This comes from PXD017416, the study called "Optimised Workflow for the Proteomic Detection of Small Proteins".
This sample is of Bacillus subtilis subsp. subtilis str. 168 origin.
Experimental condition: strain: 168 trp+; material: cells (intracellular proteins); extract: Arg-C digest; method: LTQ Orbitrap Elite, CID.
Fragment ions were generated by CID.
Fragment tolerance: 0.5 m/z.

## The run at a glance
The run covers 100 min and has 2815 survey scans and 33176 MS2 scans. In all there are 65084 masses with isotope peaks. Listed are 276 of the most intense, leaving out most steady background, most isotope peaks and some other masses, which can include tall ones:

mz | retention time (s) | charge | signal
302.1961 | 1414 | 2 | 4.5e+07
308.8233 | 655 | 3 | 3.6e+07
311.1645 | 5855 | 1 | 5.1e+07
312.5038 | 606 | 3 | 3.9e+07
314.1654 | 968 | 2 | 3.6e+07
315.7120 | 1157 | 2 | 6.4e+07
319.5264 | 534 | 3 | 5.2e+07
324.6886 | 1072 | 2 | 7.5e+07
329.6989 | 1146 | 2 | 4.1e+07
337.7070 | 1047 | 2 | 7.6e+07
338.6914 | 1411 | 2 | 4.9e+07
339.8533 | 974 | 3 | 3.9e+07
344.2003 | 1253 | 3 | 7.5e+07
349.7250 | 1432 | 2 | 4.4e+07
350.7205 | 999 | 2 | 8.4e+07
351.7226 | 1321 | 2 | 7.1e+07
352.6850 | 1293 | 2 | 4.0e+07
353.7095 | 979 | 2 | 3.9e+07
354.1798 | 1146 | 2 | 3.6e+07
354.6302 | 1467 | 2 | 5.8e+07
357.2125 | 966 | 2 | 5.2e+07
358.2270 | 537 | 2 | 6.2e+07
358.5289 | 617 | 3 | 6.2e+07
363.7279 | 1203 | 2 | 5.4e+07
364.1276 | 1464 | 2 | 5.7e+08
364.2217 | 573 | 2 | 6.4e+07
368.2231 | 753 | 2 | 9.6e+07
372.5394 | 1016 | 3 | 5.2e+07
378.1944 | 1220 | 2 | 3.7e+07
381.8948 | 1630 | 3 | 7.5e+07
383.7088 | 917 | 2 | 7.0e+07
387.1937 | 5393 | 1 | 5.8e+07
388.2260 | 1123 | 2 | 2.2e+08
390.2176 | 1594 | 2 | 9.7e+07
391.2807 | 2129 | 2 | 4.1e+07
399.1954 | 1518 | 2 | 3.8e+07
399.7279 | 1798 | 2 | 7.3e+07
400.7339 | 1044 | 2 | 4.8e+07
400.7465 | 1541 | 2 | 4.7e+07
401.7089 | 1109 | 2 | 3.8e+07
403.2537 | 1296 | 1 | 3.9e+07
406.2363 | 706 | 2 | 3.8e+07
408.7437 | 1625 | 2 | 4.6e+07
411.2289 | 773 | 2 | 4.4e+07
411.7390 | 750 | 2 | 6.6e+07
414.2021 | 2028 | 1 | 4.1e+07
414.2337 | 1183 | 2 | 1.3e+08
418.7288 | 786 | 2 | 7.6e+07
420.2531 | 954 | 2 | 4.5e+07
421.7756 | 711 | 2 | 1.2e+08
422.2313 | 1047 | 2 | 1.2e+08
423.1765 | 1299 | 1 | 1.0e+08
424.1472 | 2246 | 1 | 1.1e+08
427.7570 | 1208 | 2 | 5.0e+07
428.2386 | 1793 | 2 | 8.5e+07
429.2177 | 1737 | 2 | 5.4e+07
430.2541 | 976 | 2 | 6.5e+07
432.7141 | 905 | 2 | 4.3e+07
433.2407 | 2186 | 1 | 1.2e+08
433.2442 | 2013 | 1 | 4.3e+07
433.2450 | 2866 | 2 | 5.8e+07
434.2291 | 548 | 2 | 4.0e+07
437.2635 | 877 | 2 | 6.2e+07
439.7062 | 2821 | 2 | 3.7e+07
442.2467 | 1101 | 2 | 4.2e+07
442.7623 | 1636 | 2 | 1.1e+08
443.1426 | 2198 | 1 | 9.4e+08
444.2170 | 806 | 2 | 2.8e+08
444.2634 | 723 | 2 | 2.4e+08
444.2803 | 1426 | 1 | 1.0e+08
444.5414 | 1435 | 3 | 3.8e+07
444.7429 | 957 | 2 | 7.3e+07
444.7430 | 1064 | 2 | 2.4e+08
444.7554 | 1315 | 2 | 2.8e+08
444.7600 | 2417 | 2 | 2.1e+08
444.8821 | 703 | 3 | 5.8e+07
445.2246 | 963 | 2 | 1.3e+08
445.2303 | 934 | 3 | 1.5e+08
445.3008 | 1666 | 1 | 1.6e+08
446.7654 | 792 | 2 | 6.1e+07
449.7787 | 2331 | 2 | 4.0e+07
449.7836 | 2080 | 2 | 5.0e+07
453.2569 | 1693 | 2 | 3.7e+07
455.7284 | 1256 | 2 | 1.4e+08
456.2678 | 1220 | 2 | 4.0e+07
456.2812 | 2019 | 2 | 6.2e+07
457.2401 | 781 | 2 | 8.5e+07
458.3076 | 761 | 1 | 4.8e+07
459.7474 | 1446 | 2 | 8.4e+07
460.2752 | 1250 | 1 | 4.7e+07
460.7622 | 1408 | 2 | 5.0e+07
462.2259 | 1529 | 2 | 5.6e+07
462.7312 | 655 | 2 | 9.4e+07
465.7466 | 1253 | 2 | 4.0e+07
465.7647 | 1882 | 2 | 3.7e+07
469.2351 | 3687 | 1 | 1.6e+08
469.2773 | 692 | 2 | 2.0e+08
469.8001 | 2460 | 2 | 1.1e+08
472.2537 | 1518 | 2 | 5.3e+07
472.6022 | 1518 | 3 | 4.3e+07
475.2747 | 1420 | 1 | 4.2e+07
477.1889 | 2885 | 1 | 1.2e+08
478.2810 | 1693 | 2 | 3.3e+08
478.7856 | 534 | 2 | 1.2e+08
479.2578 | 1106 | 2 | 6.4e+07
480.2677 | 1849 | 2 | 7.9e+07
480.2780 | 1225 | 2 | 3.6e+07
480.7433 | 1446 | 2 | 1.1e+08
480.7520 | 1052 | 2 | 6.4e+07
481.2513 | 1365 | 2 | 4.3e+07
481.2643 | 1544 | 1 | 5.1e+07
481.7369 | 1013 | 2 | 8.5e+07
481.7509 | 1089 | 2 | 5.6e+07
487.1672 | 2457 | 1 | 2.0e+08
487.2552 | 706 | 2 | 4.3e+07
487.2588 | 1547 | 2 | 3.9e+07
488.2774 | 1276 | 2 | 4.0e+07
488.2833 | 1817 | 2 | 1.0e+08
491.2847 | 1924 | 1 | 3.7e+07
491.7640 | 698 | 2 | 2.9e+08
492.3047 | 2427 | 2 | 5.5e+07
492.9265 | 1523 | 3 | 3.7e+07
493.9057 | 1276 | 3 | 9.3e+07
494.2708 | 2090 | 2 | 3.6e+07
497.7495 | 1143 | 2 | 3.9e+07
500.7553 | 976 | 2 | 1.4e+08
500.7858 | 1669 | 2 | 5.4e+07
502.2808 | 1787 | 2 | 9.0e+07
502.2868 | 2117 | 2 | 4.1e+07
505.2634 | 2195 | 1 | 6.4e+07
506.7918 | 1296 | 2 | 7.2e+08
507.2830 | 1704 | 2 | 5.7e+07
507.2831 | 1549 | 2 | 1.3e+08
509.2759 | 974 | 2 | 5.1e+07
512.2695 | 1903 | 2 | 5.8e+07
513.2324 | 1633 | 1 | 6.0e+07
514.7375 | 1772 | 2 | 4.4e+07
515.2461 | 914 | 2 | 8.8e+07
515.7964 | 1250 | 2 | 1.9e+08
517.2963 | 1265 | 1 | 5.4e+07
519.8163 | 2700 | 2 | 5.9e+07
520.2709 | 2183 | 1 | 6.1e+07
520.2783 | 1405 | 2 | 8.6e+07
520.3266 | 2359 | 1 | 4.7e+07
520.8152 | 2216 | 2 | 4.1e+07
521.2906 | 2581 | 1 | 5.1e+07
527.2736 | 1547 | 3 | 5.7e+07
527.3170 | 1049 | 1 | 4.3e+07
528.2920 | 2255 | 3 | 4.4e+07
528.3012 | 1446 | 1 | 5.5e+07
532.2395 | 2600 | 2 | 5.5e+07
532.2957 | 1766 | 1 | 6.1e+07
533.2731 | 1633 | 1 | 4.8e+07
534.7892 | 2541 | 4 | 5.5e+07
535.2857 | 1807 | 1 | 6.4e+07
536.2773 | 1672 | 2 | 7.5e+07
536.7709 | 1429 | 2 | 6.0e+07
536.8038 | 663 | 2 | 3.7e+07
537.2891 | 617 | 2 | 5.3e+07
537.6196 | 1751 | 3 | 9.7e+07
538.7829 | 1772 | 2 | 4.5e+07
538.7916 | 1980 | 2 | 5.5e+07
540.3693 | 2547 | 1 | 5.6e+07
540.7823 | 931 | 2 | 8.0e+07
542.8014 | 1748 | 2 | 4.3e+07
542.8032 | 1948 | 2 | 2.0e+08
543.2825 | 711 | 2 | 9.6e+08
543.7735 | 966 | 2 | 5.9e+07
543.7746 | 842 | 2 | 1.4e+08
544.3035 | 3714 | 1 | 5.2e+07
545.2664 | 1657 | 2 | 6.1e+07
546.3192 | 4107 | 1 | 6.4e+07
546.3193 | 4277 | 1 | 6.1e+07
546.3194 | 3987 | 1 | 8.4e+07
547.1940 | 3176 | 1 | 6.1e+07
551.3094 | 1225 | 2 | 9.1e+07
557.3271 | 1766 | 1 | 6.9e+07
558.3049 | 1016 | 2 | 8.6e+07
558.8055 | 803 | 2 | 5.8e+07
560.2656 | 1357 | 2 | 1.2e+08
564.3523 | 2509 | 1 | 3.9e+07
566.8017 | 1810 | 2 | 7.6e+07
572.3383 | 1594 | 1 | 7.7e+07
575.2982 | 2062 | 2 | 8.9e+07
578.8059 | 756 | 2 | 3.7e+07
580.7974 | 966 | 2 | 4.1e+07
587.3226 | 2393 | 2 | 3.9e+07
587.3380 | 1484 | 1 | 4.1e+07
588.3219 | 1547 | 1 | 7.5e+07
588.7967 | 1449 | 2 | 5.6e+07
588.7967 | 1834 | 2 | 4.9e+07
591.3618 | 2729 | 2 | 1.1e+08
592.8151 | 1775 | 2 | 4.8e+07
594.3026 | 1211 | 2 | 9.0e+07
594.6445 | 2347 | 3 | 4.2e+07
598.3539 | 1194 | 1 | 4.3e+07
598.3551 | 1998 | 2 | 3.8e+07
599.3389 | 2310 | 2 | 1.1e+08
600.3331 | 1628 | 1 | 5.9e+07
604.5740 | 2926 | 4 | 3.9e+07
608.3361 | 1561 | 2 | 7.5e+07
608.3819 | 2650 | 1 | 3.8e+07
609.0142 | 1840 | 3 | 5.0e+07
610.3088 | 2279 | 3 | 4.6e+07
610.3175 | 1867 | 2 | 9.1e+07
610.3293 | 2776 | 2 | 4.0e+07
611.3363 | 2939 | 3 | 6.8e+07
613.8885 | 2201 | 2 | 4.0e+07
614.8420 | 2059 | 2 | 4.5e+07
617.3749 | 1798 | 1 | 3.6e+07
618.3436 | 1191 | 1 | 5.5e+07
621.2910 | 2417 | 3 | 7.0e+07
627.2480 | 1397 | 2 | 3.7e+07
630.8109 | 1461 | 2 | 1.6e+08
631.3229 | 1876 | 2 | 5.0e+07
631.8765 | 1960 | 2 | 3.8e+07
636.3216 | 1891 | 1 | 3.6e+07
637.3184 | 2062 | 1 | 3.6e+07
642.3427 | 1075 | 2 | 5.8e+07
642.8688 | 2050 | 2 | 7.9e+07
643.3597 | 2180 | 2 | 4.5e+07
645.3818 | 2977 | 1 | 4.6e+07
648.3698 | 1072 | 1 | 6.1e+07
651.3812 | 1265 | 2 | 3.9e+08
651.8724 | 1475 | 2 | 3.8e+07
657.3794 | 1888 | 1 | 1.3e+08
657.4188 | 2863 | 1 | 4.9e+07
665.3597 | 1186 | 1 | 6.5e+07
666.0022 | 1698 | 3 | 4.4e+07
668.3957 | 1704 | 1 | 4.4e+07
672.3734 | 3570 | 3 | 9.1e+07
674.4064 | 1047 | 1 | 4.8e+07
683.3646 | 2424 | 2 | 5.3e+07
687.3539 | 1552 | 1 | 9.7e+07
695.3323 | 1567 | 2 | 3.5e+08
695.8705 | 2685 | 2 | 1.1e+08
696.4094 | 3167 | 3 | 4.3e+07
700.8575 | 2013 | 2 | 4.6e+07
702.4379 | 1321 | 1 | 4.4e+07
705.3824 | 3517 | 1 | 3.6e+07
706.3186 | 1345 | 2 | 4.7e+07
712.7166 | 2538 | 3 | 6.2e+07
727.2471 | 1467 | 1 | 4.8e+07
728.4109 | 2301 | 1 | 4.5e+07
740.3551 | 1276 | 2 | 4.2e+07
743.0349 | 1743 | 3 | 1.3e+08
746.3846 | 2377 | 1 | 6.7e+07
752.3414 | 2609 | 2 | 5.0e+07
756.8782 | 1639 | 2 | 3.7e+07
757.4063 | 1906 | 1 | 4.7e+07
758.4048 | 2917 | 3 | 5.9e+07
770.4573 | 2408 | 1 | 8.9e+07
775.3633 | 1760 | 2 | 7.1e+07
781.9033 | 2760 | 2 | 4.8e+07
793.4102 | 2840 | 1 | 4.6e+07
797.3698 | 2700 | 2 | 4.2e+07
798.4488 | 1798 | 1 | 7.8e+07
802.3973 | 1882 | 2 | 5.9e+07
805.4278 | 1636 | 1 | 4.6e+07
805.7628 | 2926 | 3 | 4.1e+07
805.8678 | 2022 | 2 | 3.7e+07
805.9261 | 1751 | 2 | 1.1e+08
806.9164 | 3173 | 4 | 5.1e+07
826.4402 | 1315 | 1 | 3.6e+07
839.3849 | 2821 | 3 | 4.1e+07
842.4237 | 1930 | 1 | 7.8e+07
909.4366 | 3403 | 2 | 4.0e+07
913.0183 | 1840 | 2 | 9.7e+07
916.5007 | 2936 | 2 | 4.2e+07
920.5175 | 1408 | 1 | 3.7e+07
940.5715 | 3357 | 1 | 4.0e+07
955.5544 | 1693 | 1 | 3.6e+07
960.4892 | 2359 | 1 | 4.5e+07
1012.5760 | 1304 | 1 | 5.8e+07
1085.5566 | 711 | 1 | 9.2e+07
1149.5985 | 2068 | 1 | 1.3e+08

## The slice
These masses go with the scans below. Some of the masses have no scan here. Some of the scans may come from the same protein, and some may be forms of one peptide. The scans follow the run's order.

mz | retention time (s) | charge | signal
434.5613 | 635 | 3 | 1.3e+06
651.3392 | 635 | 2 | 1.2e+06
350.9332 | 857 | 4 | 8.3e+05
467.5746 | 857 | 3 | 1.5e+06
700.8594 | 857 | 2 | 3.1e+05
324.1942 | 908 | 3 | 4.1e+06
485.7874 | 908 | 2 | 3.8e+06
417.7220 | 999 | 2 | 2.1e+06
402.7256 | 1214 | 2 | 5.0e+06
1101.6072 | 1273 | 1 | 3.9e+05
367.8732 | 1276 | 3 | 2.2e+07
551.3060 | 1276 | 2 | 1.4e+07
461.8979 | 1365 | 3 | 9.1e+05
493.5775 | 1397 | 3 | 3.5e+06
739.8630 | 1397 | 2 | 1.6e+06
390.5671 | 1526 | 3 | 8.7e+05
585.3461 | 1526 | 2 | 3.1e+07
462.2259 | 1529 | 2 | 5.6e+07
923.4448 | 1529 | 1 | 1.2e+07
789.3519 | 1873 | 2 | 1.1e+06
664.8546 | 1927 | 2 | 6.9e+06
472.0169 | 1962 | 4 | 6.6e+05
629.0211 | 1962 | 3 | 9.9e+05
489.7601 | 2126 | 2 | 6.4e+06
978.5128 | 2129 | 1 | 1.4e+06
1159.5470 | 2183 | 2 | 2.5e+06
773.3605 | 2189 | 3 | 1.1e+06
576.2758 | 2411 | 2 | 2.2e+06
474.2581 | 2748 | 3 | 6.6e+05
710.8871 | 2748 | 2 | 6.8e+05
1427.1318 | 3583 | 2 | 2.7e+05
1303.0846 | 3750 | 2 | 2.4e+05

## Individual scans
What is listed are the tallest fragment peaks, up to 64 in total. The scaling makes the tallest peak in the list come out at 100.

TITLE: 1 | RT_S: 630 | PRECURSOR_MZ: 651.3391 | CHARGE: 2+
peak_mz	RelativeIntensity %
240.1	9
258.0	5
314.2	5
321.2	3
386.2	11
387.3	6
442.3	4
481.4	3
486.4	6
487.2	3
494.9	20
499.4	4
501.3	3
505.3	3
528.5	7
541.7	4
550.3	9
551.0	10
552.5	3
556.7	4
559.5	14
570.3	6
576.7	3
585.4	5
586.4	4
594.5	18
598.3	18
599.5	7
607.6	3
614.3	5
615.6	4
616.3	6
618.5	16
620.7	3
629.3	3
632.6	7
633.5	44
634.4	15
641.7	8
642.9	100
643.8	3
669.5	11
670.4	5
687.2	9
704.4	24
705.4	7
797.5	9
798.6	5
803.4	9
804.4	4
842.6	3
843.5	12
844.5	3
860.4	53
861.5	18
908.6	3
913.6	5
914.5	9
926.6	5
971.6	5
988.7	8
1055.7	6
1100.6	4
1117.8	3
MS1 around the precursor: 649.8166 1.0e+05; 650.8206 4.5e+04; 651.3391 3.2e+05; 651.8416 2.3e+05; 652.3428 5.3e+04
Assignments: y5 at 505.3 | y6 at 633.5 | y7 at 704.4 | y8 at 803.4 | y9 at 860.4 | y10 at 988.7 | y10 2+ at 494.9 | y11 2+ at 559.5 | b3 at 314.2 | b4 at 442.3 | b5 at 499.4 | b6 at 598.3 | b7 at 669.5 | b8 at 797.5 | b9 at 926.6 | b10 at 1055.7 | y6-NH3 at 616.3 | y10-NH3 at 971.6 | y11-NH3 at 1100.6 | y11-H2O 2+ at 550.3 | b5-H2O at 481.4 | b9-H2O at 908.6 | b6 isotope at 599.5 | y6 isotope at 634.4 | b7 isotope at 670.4 | y7 isotope at 705.4 | b8 isotope at 798.6 | y8 isotope at 804.4 | y9 isotope at 861.5
Peptide call: ALEKGVAKEEGGN
How sure: 99%
Not ruled out: n/a
Source protein: Zinc-dependent sulfurtransferase SufU (sufU, O32163)

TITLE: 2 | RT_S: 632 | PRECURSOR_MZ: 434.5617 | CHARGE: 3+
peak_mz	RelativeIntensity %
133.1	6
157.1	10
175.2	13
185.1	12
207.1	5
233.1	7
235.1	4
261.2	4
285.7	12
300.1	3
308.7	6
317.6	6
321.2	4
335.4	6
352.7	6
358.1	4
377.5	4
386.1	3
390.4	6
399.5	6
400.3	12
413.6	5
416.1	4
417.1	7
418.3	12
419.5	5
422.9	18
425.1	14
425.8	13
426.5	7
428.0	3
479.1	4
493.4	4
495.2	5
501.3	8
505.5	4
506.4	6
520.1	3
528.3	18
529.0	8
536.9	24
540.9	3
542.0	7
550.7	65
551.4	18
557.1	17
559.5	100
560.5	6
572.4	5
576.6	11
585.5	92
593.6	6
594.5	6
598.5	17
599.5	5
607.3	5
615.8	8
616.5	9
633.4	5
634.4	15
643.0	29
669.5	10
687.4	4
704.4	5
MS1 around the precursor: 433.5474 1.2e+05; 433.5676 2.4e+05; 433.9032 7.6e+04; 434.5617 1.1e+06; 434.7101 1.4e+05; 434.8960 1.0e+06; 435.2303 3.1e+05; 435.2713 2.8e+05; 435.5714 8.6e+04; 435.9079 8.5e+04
Same neutral mass as scan 1, at another charge and at about the same time. Shared peaks include that scan's b6, b7, y6, y7 and y11 2+.
Assignments: y1 at 133.1 | y6 at 633.4 | y7 at 704.4 | y11 2+ at 559.5 | b2 at 185.1 | b6 at 598.5 | b7 at 669.5 | b10 2+ at 528.3 | b11 2+ at 557.1 | b12 2+ at 585.5 | b12-H2O 2+ at 576.6 | a2 at 157.1 | b6 isotope at 599.5
Peptide call: ALEKGVAKEEGGN
How sure: 99%
Not ruled out: n/a
Source protein: Zinc-dependent sulfurtransferase SufU (sufU, O32163)

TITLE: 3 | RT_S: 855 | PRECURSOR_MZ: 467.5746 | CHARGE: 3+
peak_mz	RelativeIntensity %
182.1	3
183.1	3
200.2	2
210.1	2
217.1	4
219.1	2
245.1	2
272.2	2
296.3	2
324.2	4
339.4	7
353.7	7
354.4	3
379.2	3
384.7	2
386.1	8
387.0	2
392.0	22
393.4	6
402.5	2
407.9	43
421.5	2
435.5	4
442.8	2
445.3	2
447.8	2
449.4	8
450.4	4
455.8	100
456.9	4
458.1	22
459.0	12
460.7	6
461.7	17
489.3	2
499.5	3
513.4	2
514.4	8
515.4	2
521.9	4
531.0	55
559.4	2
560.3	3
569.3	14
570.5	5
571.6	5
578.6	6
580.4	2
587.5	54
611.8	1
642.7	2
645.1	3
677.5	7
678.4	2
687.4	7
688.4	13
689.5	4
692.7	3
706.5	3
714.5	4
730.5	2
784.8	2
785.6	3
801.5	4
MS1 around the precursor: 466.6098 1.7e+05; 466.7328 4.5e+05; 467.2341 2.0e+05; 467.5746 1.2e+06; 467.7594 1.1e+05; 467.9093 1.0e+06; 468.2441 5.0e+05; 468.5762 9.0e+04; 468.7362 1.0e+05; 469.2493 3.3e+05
Assignments: y4 at 514.4 | y5 at 677.5 | y6 2+ at 407.9 | y8 2+ at 531.0 | y9 3+ at 392.0 | b5-H2O at 569.3 | a2 at 200.2 | y9 2+ or b5 at 587.5 | prec-H2O 3+ at 461.7 | y4 isotope at 515.4 | b5-H2O isotope at 570.5 | y5 isotope at 678.4
Peptide call: QVIMDHYKNPR
How sure: 98%
Not ruled out: n/a
Source protein: Zinc-dependent sulfurtransferase SufU (sufU, O32163)

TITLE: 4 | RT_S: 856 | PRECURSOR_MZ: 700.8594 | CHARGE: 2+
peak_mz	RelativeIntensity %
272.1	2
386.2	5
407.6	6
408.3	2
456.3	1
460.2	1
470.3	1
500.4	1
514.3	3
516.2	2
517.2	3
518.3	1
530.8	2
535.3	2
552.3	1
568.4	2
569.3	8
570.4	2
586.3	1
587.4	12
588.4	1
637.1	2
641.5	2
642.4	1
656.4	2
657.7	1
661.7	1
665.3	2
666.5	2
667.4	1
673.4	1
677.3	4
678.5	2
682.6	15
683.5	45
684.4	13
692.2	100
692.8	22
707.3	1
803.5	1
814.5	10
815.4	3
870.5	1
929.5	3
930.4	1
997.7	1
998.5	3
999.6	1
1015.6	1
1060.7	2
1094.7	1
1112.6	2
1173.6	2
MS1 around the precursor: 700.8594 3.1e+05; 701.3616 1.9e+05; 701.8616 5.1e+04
Same neutral mass as scan 3, at another charge and at about the same time. Recurring here: scan 3's y4, y5 and y6 2+.
Assignments: y3 at 386.2 | y4 at 514.3 | y5 at 677.3 | y6 at 814.5 | y6 2+ at 407.6 | y7 at 929.5 | y8 at 1060.7 | y9 at 1173.6 | y10 2+ at 637.1 | b5-H2O at 569.3 | b8-NH3 at 998.5 | y9 2+ or b5 at 587.4 | prec-H2O 2+ at 692.2 | prec-NH3 2+ at 692.8 | b5-H2O isotope at 570.4 | y5 isotope at 678.5 | y6 isotope at 815.4 | y7 isotope at 930.4 | b8-NH3 isotope at 999.6
Peptide call: QVIMDHYKNPR
How sure: 99%
Not ruled out: n/a
Source protein: Zinc-dependent sulfurtransferase SufU (sufU, O32163)

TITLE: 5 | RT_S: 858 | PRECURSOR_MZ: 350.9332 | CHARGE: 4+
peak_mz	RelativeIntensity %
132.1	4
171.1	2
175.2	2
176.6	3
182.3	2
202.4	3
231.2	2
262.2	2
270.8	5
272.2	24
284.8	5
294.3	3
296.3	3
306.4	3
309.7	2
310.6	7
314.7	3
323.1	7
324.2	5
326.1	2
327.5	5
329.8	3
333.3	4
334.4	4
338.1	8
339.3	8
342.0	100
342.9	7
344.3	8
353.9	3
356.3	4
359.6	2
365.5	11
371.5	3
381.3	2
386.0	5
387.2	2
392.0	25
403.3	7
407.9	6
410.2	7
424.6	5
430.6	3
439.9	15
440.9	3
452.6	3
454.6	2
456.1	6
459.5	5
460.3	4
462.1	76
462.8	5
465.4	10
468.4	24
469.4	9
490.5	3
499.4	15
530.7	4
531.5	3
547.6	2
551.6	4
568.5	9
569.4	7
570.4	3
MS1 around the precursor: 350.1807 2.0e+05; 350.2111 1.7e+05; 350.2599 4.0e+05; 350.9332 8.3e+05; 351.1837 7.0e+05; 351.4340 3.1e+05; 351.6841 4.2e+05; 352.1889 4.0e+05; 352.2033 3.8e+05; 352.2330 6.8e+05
Assignments: y1 at 175.2 | y2 at 272.2 | y7 2+ at 465.4 | y9 3+ at 392.0 | b8-H2O 2+ at 499.4 | y5 2+ or b8 3+ at 339.3
Peptide call: QVIMDHYKNPR
How sure: 99%
Not ruled out: n/a
Source protein: Zinc-dependent sulfurtransferase SufU (sufU, O32163)

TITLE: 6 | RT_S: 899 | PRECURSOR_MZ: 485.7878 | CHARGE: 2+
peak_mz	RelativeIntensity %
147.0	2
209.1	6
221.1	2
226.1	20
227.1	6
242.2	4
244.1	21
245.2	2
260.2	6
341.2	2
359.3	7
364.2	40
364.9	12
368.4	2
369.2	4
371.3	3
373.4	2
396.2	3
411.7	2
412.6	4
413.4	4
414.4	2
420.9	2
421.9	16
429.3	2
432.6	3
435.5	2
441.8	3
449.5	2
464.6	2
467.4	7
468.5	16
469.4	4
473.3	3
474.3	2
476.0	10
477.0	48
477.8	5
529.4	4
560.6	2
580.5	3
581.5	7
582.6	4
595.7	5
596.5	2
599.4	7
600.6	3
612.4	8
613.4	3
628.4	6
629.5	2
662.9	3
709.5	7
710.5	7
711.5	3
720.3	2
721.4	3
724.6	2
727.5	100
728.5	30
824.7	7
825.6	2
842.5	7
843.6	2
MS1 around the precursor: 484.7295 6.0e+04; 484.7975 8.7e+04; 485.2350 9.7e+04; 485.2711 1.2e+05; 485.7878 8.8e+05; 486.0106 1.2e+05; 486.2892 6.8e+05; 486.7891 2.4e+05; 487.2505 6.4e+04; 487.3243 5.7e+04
Assignments: y2 at 260.2 | y3 at 359.3 | y6 at 727.5 | y6 2+ at 364.2 | y7 at 842.5 | y7 2+ at 421.9 | b2 at 244.1 | b5 at 612.4 | y2-H2O at 242.2 | y6-H2O at 709.5 | y6-NH3 at 710.5 | b2-H2O at 226.1 | prec-H2O 2+ at 477.0 | y6 isotope at 728.5 | y7 isotope at 843.6
Peptide call: KDPRDVLK
How sure: 95%
Not ruled out: n/a
Source protein: Large ribosomal subunit protein uL23 (rplW, P42924)

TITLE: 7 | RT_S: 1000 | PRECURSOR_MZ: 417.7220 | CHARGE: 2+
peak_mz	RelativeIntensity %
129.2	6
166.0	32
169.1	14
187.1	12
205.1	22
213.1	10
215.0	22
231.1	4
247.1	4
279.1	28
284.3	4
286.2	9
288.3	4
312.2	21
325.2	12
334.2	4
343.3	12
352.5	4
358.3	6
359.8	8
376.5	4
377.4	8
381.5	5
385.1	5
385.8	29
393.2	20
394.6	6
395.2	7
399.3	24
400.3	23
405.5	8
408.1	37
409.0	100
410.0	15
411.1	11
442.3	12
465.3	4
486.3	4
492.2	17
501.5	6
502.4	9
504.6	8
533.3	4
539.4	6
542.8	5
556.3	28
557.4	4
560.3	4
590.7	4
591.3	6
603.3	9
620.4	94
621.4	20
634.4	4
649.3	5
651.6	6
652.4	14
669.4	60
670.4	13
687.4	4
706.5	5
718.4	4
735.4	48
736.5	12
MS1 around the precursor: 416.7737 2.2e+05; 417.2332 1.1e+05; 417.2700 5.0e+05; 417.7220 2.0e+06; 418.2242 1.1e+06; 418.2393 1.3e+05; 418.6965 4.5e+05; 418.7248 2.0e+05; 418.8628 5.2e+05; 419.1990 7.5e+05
Assignments: y1 at 166.0 | y2 at 279.1 | y3 at 393.2 | y4 at 492.2 | y5 at 620.4 | y6 at 735.4 | b2 at 215.0 | b3 at 343.3 | b4 at 442.3 | b5 at 556.3 | b6 at 669.4 | y5-NH3 at 603.3 | y6-NH3 at 718.4 | b3-H2O at 325.2 | b6-NH3 at 652.4 | a2 at 187.1 | prec-H2O 2+ at 409.0 | b5 isotope at 557.4 | y5 isotope at 621.4 | b6 isotope at 670.4 | y6 isotope at 736.5
Peptide call: VDKVNIM(+15.99)
How sure: 99%
Not ruled out: n/a
Source protein: Large ribosomal subunit protein uL23 (rplW, P42924)

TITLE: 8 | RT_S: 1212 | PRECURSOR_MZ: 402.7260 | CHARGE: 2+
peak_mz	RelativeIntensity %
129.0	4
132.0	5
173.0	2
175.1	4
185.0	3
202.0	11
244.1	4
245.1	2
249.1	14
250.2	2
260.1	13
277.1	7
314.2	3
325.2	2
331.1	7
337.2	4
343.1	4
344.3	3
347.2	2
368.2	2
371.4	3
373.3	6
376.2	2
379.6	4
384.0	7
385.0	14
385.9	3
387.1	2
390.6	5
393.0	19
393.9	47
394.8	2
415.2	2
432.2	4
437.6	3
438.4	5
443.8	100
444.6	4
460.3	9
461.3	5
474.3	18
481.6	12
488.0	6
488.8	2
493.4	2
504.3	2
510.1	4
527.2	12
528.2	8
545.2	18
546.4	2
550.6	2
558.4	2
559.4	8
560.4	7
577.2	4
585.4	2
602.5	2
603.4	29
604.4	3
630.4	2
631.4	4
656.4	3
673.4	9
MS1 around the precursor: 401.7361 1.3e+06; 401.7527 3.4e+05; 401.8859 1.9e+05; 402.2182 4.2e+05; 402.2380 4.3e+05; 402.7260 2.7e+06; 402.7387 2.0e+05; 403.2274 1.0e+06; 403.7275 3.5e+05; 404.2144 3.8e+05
Assignments: y1 at 132.0 | y2 at 260.1 | y3 at 373.3 | y4 at 474.3 | y5 at 603.4 | b2 at 202.0 | b3 at 331.1 | b4 at 432.2 | b5 at 545.2 | b6 at 673.4 | b2-NH3 at 185.0 | b3-NH3 at 314.2 | b4-NH3 at 415.2 | b5-H2O at 527.2 | b6-NH3 at 656.4 | prec-H2O 2+ at 393.9 | b5 isotope at 546.4 | y5 isotope at 604.4
Peptide call: SNETIKL
How sure: 98%
Not ruled out: n/a
Source protein: 4-hydroxy-tetrahydrodipicolinate reductase (dapB, P42976) (or a close relative)

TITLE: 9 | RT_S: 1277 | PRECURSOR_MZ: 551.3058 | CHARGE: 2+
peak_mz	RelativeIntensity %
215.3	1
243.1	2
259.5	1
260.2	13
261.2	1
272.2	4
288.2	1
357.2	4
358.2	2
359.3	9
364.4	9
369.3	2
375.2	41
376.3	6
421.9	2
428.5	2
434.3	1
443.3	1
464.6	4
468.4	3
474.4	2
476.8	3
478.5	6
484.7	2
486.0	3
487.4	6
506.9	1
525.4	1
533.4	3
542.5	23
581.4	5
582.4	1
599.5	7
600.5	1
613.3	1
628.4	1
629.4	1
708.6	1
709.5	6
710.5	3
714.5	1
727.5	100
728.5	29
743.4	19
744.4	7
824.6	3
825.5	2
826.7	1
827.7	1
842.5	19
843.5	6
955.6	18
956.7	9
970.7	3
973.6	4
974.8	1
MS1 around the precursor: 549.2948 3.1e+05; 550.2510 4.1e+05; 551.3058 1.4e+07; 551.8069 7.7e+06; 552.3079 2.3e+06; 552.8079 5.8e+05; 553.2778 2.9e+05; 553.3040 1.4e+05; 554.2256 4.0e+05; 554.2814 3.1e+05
Against scan 6, this peptide measures about 131.04 Da heavier. Recurring here: scan 6's y3, y6, y6 2+ and y7. Shifted by that mass: scan 6's b2 to 375.2 (b3 here), b5 to 743.4 (b6 here).
Assignments: y3 at 359.3 | y6 at 727.5 | y6 2+ at 364.4 | y7 at 842.5 | y8 at 970.7 | y8 2+ at 486.0 | b3 at 375.2 | b6 at 743.4 | b8 at 955.6 | y6-H2O at 709.5 | y8-H2O 2+ at 476.8 | b2-NH3 at 243.1 | b3-H2O at 357.2 | b2 or y2 at 260.2 | prec-H2O 2+ at 542.5 | b3 isotope at 376.3 | y6 isotope at 728.5 | b6 isotope at 744.4 | y7 isotope at 843.5 | b8 isotope at 956.7
Peptide call: MKDPRDVLK
How sure: 99%
Not ruled out: n/a
Source protein: Large ribosomal subunit protein uL23 (rplW, P42924)

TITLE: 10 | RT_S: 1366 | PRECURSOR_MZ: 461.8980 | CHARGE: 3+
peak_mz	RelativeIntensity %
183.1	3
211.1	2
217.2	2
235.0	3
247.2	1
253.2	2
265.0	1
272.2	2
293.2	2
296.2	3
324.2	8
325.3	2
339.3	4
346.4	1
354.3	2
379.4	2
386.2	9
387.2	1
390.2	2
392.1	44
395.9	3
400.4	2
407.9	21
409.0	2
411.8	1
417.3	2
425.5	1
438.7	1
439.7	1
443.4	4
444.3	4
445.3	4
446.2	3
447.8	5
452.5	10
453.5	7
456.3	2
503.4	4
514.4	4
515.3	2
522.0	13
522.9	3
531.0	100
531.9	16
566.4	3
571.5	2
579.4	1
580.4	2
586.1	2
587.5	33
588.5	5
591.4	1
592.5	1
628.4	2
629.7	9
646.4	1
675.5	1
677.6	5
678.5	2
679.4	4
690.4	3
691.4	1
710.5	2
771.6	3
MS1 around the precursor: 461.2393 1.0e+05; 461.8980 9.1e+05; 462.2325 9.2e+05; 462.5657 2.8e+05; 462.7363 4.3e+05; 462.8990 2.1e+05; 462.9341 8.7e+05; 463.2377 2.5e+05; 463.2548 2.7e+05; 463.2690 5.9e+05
Against scan 3, this peptide measures about 17.03 Da lighter. The peaks in common include that scan's y4, y5, y6 2+, y8 2+ and y9 3+.
Assignments: y3 at 386.2 | y4 at 514.4 | y5 at 677.6 | y5 2+ at 339.3 | y6 2+ at 407.9 | y8 2+ at 531.0 | y9 2+ at 587.5 | y9 3+ at 392.1 | b3 at 324.2 | y8-H2O 2+ at 522.0 | a2 at 183.1 | a3 at 296.2 | y3 isotope at 387.2 | y4 isotope at 515.3 | y5 isotope at 678.5
Peptide call: (-17.03)-QVIMDHYKNPR
How sure: 99%
Not ruled out: n/a
Source protein: Zinc-dependent sulfurtransferase SufU (sufU, O32163)

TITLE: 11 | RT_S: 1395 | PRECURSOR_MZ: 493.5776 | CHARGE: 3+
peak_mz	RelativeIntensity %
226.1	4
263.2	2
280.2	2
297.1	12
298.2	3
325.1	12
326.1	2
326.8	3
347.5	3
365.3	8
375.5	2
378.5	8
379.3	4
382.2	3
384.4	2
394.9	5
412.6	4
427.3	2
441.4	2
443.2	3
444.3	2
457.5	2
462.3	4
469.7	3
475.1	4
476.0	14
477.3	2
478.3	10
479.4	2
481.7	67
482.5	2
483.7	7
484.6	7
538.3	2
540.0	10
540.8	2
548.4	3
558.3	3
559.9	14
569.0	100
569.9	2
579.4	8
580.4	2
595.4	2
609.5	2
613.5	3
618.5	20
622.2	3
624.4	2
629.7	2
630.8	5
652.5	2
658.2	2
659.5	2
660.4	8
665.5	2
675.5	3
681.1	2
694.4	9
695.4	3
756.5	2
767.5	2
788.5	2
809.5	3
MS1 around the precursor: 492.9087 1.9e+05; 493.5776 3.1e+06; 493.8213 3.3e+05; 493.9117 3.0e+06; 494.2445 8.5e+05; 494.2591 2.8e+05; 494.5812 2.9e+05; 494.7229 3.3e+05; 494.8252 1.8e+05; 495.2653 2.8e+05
Assignments: y3 at 365.3 | y4 at 478.3 | y5 at 579.4 | y6 at 694.4 | y7 at 809.5 | y9 2+ at 462.3 | y10 2+ at 540.0 | y11 2+ at 569.0 | y12 2+ at 618.5 | y13 2+ at 675.5 | b6 at 613.5 | y11-H2O 2+ at 559.9 | b3-H2O at 325.1 | b4-H2O at 382.2 | b5-H2O at 538.3 | y4 isotope at 479.4 | y5 isotope at 580.4 | y6 isotope at 695.4
Peptide call: ENVGRGGDDTLFAK
How sure: 99%
Not ruled out: n/a
Source protein: Large ribosomal subunit protein bL27 (rpmA, P05657)

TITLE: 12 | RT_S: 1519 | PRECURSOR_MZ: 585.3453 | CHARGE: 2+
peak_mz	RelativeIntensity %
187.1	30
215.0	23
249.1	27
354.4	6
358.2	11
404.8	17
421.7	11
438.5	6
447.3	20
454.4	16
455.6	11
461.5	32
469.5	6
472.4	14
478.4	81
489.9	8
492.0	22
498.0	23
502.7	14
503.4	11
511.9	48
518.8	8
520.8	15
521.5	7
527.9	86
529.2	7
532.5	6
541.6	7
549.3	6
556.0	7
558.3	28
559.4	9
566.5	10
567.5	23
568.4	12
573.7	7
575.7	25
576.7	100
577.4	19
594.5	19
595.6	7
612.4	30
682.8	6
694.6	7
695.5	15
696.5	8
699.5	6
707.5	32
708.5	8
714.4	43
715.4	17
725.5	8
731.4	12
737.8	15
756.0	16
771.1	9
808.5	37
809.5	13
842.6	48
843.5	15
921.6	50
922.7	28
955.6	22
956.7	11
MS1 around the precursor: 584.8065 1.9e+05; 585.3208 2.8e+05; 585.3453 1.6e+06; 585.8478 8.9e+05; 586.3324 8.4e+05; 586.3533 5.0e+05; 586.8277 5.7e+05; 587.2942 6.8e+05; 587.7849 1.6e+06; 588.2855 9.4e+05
Assignments: y2 at 249.1 | y5 at 558.3 | y6 at 714.4 | y7 at 842.6 | y8 at 955.6 | y8 2+ at 478.4 | y9 2+ at 527.9 | b2 at 215.0 | b5 at 612.4 | b7 at 808.5 | b8 at 921.6 | b9 2+ at 511.9 | y8-H2O 2+ at 469.5 | y9-H2O 2+ at 518.8 | b5-H2O at 594.5 | a2 at 187.1 | prec-H2O 2+ at 576.7 | y5 isotope at 559.4 | b5-H2O isotope at 595.6 | y6 isotope at 715.4 | b7 isotope at 809.5 | y7 isotope at 843.5 | b8 isotope at 922.7 | y8 isotope at 956.7
Peptide call: DVLKRPVITE
How sure: 99%
Not ruled out: n/a
Source protein: Large ribosomal subunit protein uL23 (rplW, P42924)

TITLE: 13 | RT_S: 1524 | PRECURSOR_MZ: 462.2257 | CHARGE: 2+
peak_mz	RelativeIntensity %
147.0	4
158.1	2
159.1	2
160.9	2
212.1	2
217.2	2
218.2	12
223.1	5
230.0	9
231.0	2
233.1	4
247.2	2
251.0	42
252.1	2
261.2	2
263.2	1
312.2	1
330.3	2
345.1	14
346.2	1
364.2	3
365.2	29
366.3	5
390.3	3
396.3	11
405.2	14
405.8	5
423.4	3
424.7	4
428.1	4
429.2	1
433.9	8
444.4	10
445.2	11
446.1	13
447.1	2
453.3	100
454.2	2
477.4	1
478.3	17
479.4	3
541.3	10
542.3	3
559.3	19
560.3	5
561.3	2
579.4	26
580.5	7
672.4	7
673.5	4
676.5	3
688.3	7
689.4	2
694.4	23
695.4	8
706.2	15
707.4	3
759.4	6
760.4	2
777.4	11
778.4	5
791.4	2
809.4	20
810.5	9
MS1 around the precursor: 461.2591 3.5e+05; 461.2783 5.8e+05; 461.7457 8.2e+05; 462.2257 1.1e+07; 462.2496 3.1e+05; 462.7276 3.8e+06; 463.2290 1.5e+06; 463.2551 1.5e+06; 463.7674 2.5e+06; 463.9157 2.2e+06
Compared with scan 11, the neutral mass is about 555.27 Da lighter. The peaks in common include scan 11's y3, y4, y5, y6 and y7.
Assignments: y1 at 147.0 | y2 at 218.2 | y3 at 365.2 | y4 at 478.3 | y5 at 579.4 | y6 at 694.4 | y7 at 809.4 | y7 2+ at 405.2 | y8 2+ at 433.9 | b3 at 230.0 | b4 at 345.1 | b5 at 446.1 | b6 at 559.3 | b7 at 706.2 | b8 at 777.4 | y7-H2O at 791.4 | y7-H2O 2+ at 396.3 | b3-H2O at 212.1 | b5-H2O at 428.1 | b6-H2O at 541.3 | b7-H2O at 688.3 | b8-H2O at 759.4 | prec-H2O 2+ at 453.3 | y3 isotope at 366.3 | b5-H2O isotope at 429.2 | b5 isotope at 447.1 | y4 isotope at 479.4 | b6-H2O isotope at 542.3 | b6 isotope at 560.3 | y5 isotope at 580.5 | b7-H2O isotope at 689.4 | y6 isotope at 695.4 | b7 isotope at 707.4 | b8-H2O isotope at 760.4 | b8 isotope at 778.4 | y7 isotope at 810.5
Peptide call: GGDDTLFAK
How sure: 99%
Not ruled out: n/a
Source protein: Large ribosomal subunit protein bL27 (rpmA, P05657)

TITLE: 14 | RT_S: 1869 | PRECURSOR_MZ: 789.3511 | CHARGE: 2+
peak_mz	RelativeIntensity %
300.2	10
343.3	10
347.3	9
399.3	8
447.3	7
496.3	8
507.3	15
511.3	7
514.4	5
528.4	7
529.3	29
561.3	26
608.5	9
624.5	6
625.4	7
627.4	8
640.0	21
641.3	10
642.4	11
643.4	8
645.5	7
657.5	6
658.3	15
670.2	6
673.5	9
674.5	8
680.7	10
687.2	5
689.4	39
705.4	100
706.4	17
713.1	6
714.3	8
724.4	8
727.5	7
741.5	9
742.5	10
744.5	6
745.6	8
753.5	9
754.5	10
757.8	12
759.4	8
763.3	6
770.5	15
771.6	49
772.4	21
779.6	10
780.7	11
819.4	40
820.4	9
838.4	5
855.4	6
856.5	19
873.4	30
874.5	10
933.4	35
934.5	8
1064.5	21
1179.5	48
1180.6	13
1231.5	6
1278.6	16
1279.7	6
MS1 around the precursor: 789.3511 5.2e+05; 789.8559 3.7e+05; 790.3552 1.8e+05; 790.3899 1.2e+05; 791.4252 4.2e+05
Assignments: y3 at 347.3 | y4 at 507.3 | y6 at 705.4 | y7 at 819.4 | y8 at 933.4 | y9 at 1064.5 | y10 at 1179.5 | y11 at 1278.6 | y11 2+ at 640.0 | y12 2+ at 689.4 | b3 at 300.2 | b4 at 399.3 | b5 at 514.4 | b6 at 645.5 | b7 at 759.4 | b8 at 873.4 | b11 at 1231.5 | b5-H2O at 496.3 | b6-H2O at 627.4 | b7-H2O at 741.5 | b7-NH3 at 742.5 | b8-H2O at 855.4 | b8-NH3 at 856.5 | prec-H2O 2+ at 780.7 | y6 isotope at 706.4 | y7 isotope at 820.4 | b8 isotope at 874.5 | y8 isotope at 934.5 | y10 isotope at 1180.6 | y11 isotope at 1279.7
Peptide call: SIVVDMNNPTC(+57.02)GDR
How sure: 99%
Not ruled out: n/a
Source protein: Zinc-dependent sulfurtransferase SufU (sufU, O32163)

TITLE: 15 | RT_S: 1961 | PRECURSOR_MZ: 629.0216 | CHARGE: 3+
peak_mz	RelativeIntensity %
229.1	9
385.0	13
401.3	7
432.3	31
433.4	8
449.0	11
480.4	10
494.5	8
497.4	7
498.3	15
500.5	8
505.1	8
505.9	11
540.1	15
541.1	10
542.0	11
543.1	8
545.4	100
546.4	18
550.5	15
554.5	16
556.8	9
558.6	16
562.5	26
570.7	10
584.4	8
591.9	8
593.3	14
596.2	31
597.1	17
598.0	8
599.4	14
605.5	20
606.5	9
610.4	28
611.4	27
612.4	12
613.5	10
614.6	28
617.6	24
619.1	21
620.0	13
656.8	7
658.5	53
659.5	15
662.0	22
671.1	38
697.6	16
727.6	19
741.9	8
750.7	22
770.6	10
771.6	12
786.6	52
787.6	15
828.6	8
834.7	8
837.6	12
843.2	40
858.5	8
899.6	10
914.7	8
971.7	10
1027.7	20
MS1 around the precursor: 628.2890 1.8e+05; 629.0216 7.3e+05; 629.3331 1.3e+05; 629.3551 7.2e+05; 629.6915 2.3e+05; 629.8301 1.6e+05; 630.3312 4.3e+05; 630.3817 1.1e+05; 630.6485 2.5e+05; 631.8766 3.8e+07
Assignments: y4 at 432.3 | y5 at 545.4 | y6 at 658.5 | y7 at 786.6 | y8 at 914.7 | y9 at 1027.7 | y13 2+ at 750.7 | y15 2+ at 843.2 | y16 3+ at 596.2 | b8 at 858.5 | b9 at 971.7 | b10 2+ at 550.5 | b11 2+ at 614.6 | b12 2+ at 671.1 | b13 2+ at 727.6 | b6-H2O at 610.4 | b11-H2O 2+ at 605.5 | b12-H2O 2+ at 662.0 | y4 isotope at 433.4 | y5 isotope at 546.4 | y6 isotope at 659.5 | y7 isotope at 787.6
Peptide call: VTGKNKDDLQQIISAVR
How sure: 99%
Not ruled out: n/a
Source protein: Nucleotide-binding protein BSU11020 (yitK, O06746)

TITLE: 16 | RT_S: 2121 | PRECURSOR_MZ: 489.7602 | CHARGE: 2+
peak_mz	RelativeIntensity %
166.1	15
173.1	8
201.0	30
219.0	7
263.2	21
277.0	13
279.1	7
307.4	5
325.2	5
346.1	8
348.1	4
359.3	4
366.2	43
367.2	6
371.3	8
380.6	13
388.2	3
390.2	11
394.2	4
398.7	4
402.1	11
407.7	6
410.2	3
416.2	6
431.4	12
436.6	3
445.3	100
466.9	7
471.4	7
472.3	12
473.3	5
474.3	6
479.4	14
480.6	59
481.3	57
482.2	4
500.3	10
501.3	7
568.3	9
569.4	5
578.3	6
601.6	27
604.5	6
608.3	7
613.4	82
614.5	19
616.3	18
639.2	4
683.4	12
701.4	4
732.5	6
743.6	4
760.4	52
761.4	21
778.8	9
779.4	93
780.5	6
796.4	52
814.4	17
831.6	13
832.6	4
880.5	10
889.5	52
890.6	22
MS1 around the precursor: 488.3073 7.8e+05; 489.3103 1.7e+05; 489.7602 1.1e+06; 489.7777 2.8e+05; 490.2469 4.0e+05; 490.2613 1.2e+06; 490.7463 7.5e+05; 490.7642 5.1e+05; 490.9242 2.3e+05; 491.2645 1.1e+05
Assignments: y2 at 219.0 | y3 at 366.2 | y4 at 479.4 | y5 at 608.3 | b3 at 371.3 | b4 at 500.3 | b5 at 613.4 | b6 at 760.4 | b7 at 889.5 | b7 2+ at 445.3 | y3-H2O at 348.1 | a4 at 472.3 | prec-H2O 2+ at 480.6 | y3 isotope at 367.2 | b5 isotope at 614.5 | b6 isotope at 761.4 | b7 isotope at 890.6
Peptide call: KEIEIFEA
How sure: 98%
Not ruled out: n/a
Source protein: Large ribosomal subunit protein uL23 (rplW, P42924)

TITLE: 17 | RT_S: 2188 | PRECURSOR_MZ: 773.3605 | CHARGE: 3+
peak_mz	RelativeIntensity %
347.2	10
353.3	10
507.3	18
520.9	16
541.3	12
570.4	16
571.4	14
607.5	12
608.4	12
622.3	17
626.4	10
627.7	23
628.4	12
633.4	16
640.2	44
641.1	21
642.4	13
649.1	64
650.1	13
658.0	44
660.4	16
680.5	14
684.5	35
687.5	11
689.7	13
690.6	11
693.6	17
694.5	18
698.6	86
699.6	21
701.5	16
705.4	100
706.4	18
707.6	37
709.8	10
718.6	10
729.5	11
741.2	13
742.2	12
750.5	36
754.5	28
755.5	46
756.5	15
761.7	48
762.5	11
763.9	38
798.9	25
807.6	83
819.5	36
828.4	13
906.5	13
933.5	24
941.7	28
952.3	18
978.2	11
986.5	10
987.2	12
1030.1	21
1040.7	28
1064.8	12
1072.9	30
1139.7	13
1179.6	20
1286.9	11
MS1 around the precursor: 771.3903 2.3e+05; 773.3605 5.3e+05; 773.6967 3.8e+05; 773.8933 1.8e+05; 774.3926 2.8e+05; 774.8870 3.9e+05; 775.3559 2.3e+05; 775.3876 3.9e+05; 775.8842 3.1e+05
Against scan 14, this peptide measures about 740.37 Da heavier. The peaks in common include that scan's y3, y4, y6, y7, y8, y10, y11 2+ and y12 2+. Shifted by that mass: that scan's b3 to 1040.7 (b10 here).
Assignments: y3 at 347.2 | y4 at 507.3 | y5 at 608.4 | y6 at 705.4 | y6 2+ at 353.3 | y7 at 819.5 | y8 at 933.5 | y10 at 1179.6 | y11 2+ at 640.2 | y12 2+ at 689.7 | b6 at 626.4 | b9 at 941.7 | b10 at 1040.7 | b10 2+ at 520.9 | b11 2+ at 570.4 | b13 2+ at 693.6 | b14 2+ at 750.5 | b15 2+ at 807.6 | b20 2+ at 1072.9 | b13-H2O 2+ at 684.5 | y6 isotope at 706.4
Peptide call: NKGVLNDSIVVDMNNPTC(+57.02)GDR
How sure: 99%
Not ruled out: n/a
Source protein: Zinc-dependent sulfurtransferase SufU (sufU, O32163)

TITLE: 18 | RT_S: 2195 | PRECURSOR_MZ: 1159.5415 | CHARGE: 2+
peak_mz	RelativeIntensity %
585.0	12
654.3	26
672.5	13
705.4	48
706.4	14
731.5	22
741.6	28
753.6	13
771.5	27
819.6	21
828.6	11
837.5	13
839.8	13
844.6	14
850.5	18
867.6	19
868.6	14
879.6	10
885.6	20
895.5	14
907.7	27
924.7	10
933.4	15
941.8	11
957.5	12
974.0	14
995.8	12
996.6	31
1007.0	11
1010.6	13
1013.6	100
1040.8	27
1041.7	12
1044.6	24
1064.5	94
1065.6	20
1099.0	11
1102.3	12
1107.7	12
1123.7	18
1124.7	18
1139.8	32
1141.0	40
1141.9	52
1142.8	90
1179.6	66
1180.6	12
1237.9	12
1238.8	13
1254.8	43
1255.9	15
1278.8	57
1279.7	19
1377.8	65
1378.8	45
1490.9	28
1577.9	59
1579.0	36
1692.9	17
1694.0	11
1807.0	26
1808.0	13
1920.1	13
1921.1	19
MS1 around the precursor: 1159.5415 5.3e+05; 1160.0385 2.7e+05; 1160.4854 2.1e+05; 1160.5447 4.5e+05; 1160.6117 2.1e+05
Same neutral mass as scan 17, at another charge and at about the same time. Recurring here: scan 17's b9, b10, y6, y7 and y10.
Assignments: y6 at 705.4 | y7 at 819.6 | y9 at 1064.5 | y10 at 1179.6 | y11 at 1278.8 | y12 at 1377.8 | y13 at 1490.9 | y14 at 1577.9 | y15 at 1692.9 | y16 at 1807.0 | y17 at 1920.1 | b7 at 741.6 | b8 at 828.6 | b9 at 941.8 | b10 at 1040.8 | b11 at 1139.8 | b12 at 1254.8 | b9-NH3 at 924.7 | b12-NH3 at 1237.9 | y6 isotope at 706.4 | b10 isotope at 1041.7 | y9 isotope at 1065.6 | y10 isotope at 1180.6 | b12 isotope at 1255.9 | y11 isotope at 1279.7 | y12 isotope at 1378.8 | y14 isotope at 1579.0 | y16 isotope at 1808.0 | y17 isotope at 1921.1
Peptide call: NKGVLNDSIVVDMNNPTC(+57.02)GDR
How sure: 99%
Not ruled out: n/a
Source protein: Zinc-dependent sulfurtransferase SufU (sufU, O32163)

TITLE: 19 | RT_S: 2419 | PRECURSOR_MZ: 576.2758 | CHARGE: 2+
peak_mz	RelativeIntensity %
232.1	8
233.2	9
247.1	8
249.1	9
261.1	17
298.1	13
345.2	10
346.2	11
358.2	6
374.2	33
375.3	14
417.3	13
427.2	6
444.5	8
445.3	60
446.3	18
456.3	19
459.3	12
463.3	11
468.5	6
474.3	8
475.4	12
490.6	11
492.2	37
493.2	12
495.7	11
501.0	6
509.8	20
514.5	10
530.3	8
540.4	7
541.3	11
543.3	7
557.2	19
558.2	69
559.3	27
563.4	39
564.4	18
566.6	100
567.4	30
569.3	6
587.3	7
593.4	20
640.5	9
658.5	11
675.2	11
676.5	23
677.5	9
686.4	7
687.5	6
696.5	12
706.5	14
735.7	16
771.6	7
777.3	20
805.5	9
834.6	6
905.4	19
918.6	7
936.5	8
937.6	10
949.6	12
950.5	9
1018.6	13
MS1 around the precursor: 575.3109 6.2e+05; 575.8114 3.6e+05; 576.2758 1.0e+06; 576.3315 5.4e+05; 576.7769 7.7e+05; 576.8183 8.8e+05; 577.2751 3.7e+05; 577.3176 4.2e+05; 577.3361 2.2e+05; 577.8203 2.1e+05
Against scan 13, the neutral mass is about 228.10 Da heavier. The peaks in common include that scan's b4 and b8. Shifted by that mass: scan 13's y3 to 593.4 (y5 here), y4 to 706.5 (y6 here).
Assignments: y2 at 247.1 | y5 at 593.4 | y6 at 706.5 | b4 at 345.2 | b8 at 777.3 | b9 at 905.4 | b10 at 1018.6 | y3-NH3 at 358.2 | b6-H2O at 541.3
Peptide call: GGDDTLFAKID
How sure: 90%
Not ruled out: n/a
Source protein: Large ribosomal subunit protein bL27 (rpmA, P05657)

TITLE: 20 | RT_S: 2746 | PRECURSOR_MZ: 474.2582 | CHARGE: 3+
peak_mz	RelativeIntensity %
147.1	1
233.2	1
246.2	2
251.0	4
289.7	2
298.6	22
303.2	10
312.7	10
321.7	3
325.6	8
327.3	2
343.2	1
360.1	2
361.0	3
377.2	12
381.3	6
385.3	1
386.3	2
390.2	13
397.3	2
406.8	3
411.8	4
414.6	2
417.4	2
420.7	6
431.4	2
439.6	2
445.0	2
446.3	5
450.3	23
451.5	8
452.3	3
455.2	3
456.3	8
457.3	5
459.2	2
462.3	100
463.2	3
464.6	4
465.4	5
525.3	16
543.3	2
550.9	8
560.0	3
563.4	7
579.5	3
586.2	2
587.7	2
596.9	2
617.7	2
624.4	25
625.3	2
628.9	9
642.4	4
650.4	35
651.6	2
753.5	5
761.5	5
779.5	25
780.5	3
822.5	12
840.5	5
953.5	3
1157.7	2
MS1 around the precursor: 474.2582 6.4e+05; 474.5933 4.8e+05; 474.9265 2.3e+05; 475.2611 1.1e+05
Assignments: y1 at 147.1 | y2 at 246.2 | y3 at 303.2 | y4 at 450.3 | y5 at 563.4 | y6 at 650.4 | y6 2+ at 325.6 | y7 at 779.5 | y7 2+ at 390.2 | b5 at 543.3 | b6 at 642.4 | b6 2+ at 321.7 | b7 2+ at 386.3 | b10 2+ at 560.0 | y7-H2O at 761.5 | y7-H2O 2+ at 381.3 | b4-NH3 at 455.2 | b5-H2O at 525.3 | b6-H2O at 624.4 | b6-H2O 2+ at 312.7 | b7-H2O 2+ at 377.2 | b8-H2O at 840.5 | b8-H2O 2+ at 420.7 | b9-H2O at 953.5 | b10-H2O 2+ at 550.9 | b11-H2O 2+ at 579.5 | b12-H2O 2+ at 628.9 | y4 isotope at 451.5 | y6 isotope at 651.6 | y7 isotope at 780.5
Peptide call: EVKDAVESIFGVK
How sure: 99%
Not ruled out: n/a
Source protein: Large ribosomal subunit protein uL23 (rplW, P42924)

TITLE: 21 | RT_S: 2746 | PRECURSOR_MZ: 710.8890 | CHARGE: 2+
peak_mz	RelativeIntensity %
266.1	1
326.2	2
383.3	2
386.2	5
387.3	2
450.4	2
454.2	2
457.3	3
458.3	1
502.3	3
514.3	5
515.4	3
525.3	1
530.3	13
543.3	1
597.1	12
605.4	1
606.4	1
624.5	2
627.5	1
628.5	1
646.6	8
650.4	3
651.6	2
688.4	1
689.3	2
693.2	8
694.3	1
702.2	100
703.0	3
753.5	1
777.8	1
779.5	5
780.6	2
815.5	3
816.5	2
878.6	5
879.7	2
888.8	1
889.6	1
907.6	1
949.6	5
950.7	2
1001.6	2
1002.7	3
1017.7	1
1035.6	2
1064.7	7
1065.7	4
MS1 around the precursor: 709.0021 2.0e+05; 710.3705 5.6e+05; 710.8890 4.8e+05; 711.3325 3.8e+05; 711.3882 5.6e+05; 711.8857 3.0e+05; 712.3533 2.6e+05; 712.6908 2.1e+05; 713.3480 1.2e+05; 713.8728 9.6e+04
Same neutral mass as scan 20, in a different charge state and at about the same time. The peaks in common include scan 20's b7 2+, y4, y6 and y7.
Assignments: y4 at 450.4 | y6 at 650.4 | y7 at 779.5 | y8 at 878.6 | y9 at 949.6 | y10 at 1064.7 | y11 2+ at 597.1 | y12 2+ at 646.6 | b7 2+ at 386.2 | b4-H2O at 454.2 | prec-H2O 2+ at 702.2 | y6 isotope at 651.6 | y7 isotope at 780.6 | y8 isotope at 879.7 | y9 isotope at 950.7 | y10 isotope at 1065.7
Peptide call: EVKDAVESIFGVK
How sure: 99%
Not ruled out: n/a
Source protein: Large ribosomal subunit protein uL23 (rplW, P42924)

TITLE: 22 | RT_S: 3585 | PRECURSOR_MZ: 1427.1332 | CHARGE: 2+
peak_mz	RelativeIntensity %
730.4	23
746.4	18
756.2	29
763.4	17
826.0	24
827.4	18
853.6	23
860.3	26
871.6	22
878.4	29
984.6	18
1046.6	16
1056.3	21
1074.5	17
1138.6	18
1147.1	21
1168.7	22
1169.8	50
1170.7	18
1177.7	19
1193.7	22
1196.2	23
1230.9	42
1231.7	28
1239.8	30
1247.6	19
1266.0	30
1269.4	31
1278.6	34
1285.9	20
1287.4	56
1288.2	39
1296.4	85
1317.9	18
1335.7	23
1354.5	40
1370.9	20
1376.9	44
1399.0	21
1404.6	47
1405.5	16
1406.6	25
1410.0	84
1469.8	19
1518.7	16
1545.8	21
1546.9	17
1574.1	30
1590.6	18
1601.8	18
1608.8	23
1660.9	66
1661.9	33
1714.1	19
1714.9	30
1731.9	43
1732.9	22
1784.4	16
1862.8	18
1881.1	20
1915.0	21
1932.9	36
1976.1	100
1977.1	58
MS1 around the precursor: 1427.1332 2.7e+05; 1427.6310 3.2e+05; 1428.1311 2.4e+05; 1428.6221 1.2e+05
Assignments: no assignments
Peptide call: none found

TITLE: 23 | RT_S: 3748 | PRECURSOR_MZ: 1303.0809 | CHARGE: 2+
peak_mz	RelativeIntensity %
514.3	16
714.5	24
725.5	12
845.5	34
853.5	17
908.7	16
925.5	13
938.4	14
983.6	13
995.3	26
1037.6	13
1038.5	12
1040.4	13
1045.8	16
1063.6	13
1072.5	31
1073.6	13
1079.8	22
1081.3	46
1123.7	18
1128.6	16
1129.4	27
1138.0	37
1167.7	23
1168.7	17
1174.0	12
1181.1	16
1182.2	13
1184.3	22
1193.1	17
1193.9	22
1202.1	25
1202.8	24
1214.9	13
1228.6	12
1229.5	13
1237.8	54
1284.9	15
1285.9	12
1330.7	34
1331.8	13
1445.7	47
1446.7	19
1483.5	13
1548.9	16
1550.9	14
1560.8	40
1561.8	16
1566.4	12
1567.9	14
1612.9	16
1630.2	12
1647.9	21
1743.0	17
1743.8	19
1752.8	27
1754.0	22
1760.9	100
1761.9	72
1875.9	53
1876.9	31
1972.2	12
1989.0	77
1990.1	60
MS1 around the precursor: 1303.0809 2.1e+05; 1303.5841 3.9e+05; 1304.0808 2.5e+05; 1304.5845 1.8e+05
Assignments: y8 at 845.5 | y10 at 1045.8 | y14 at 1567.9 | y16 at 1752.8 | b6 at 725.5 | b7 at 853.5 | b9 at 1038.5 | b10 at 1167.7 | b11 at 1330.7 | b12 at 1445.7 | b13 at 1560.8 | b14 at 1647.9 | b15 at 1760.9 | b16 at 1875.9 | b17 at 1989.0 | b19 2+ at 1081.3 | b20 2+ at 1138.0 | b21 2+ at 1202.1 | b22 2+ or y22-H2O 2+ at 1237.8 | b10 isotope at 1168.7 | b11 isotope at 1331.8 | b12 isotope at 1446.7 | b13 isotope at 1561.8 | y16 isotope at 1754.0 | b15 isotope at 1761.9 | b16 isotope at 1876.9 | b17 isotope at 1990.1
Peptide call: IFSDMMQGKEYDDSIDLGDIEAL
How sure: 99%
Not ruled out: n/a
Source protein: Zinc-dependent sulfurtransferase SufU (sufU, O32163)

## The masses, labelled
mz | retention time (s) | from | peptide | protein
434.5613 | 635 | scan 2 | ALEKGVAKEEGGN | sufU
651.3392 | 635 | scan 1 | ALEKGVAKEEGGN | sufU
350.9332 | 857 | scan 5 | QVIMDHYKNPR | sufU
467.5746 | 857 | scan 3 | QVIMDHYKNPR | sufU
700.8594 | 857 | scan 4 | QVIMDHYKNPR | sufU
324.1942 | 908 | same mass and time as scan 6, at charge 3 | KDPRDVLK | rplW
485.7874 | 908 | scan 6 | KDPRDVLK | rplW
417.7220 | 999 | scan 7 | VDKVNIM(+15.99) | rplW
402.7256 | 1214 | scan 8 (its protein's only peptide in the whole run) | SNETIKL | dapB (or a close relative) (rests on one peptide)
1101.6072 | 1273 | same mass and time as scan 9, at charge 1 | MKDPRDVLK | rplW
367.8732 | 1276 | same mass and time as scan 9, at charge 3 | MKDPRDVLK | rplW
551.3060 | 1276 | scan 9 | MKDPRDVLK | rplW
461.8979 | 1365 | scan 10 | (-17.03)-QVIMDHYKNPR | sufU
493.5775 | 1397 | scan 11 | ENVGRGGDDTLFAK | rpmA
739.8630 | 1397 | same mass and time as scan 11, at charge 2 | ENVGRGGDDTLFAK | rpmA
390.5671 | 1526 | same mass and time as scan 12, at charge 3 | DVLKRPVITE | rplW
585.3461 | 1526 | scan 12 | DVLKRPVITE | rplW
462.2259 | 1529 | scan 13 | GGDDTLFAK | rpmA
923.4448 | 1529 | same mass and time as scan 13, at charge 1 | GGDDTLFAK | rpmA
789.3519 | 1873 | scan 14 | SIVVDMNNPTC(+57.02)GDR | sufU
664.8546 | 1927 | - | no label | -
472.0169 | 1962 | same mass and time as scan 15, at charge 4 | VTGKNKDDLQQIISAVR | yitK
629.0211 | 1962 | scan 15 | VTGKNKDDLQQIISAVR | yitK
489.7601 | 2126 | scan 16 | KEIEIFEA | rplW
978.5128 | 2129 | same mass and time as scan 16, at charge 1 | KEIEIFEA | rplW
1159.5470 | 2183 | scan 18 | NKGVLNDSIVVDMNNPTC(+57.02)GDR | sufU
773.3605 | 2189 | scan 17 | NKGVLNDSIVVDMNNPTC(+57.02)GDR | sufU
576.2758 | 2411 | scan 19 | GGDDTLFAKID | rpmA
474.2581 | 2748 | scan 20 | EVKDAVESIFGVK | rplW
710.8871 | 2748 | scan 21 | EVKDAVESIFGVK | rplW
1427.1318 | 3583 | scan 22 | no label | -
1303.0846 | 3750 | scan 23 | IFSDMMQGKEYDDSIDLGDIEAL | sufU

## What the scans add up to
- Scans 1, 2, 3, 4, 5, 10, 14, 17, 18 and 23: 5 peptides of Zinc-dependent sulfurtransferase SufU (sufU, O32163). These scans cover residues 13-44, 94-116 and 135-147 of its 147 residues.
- Scans 6, 7, 9, 12, 16, 20 and 21: 6 peptides of Large ribosomal subunit protein uL23 (rplW, P42924). These scans cover residues 1-15, 38-57 and 88-95 of its 95 residues.
- Scans 11, 13 and 19: 3 peptides of Large ribosomal subunit protein bL27 (rpmA, P05657). These scans cover residues 57-72 of its 94 residues.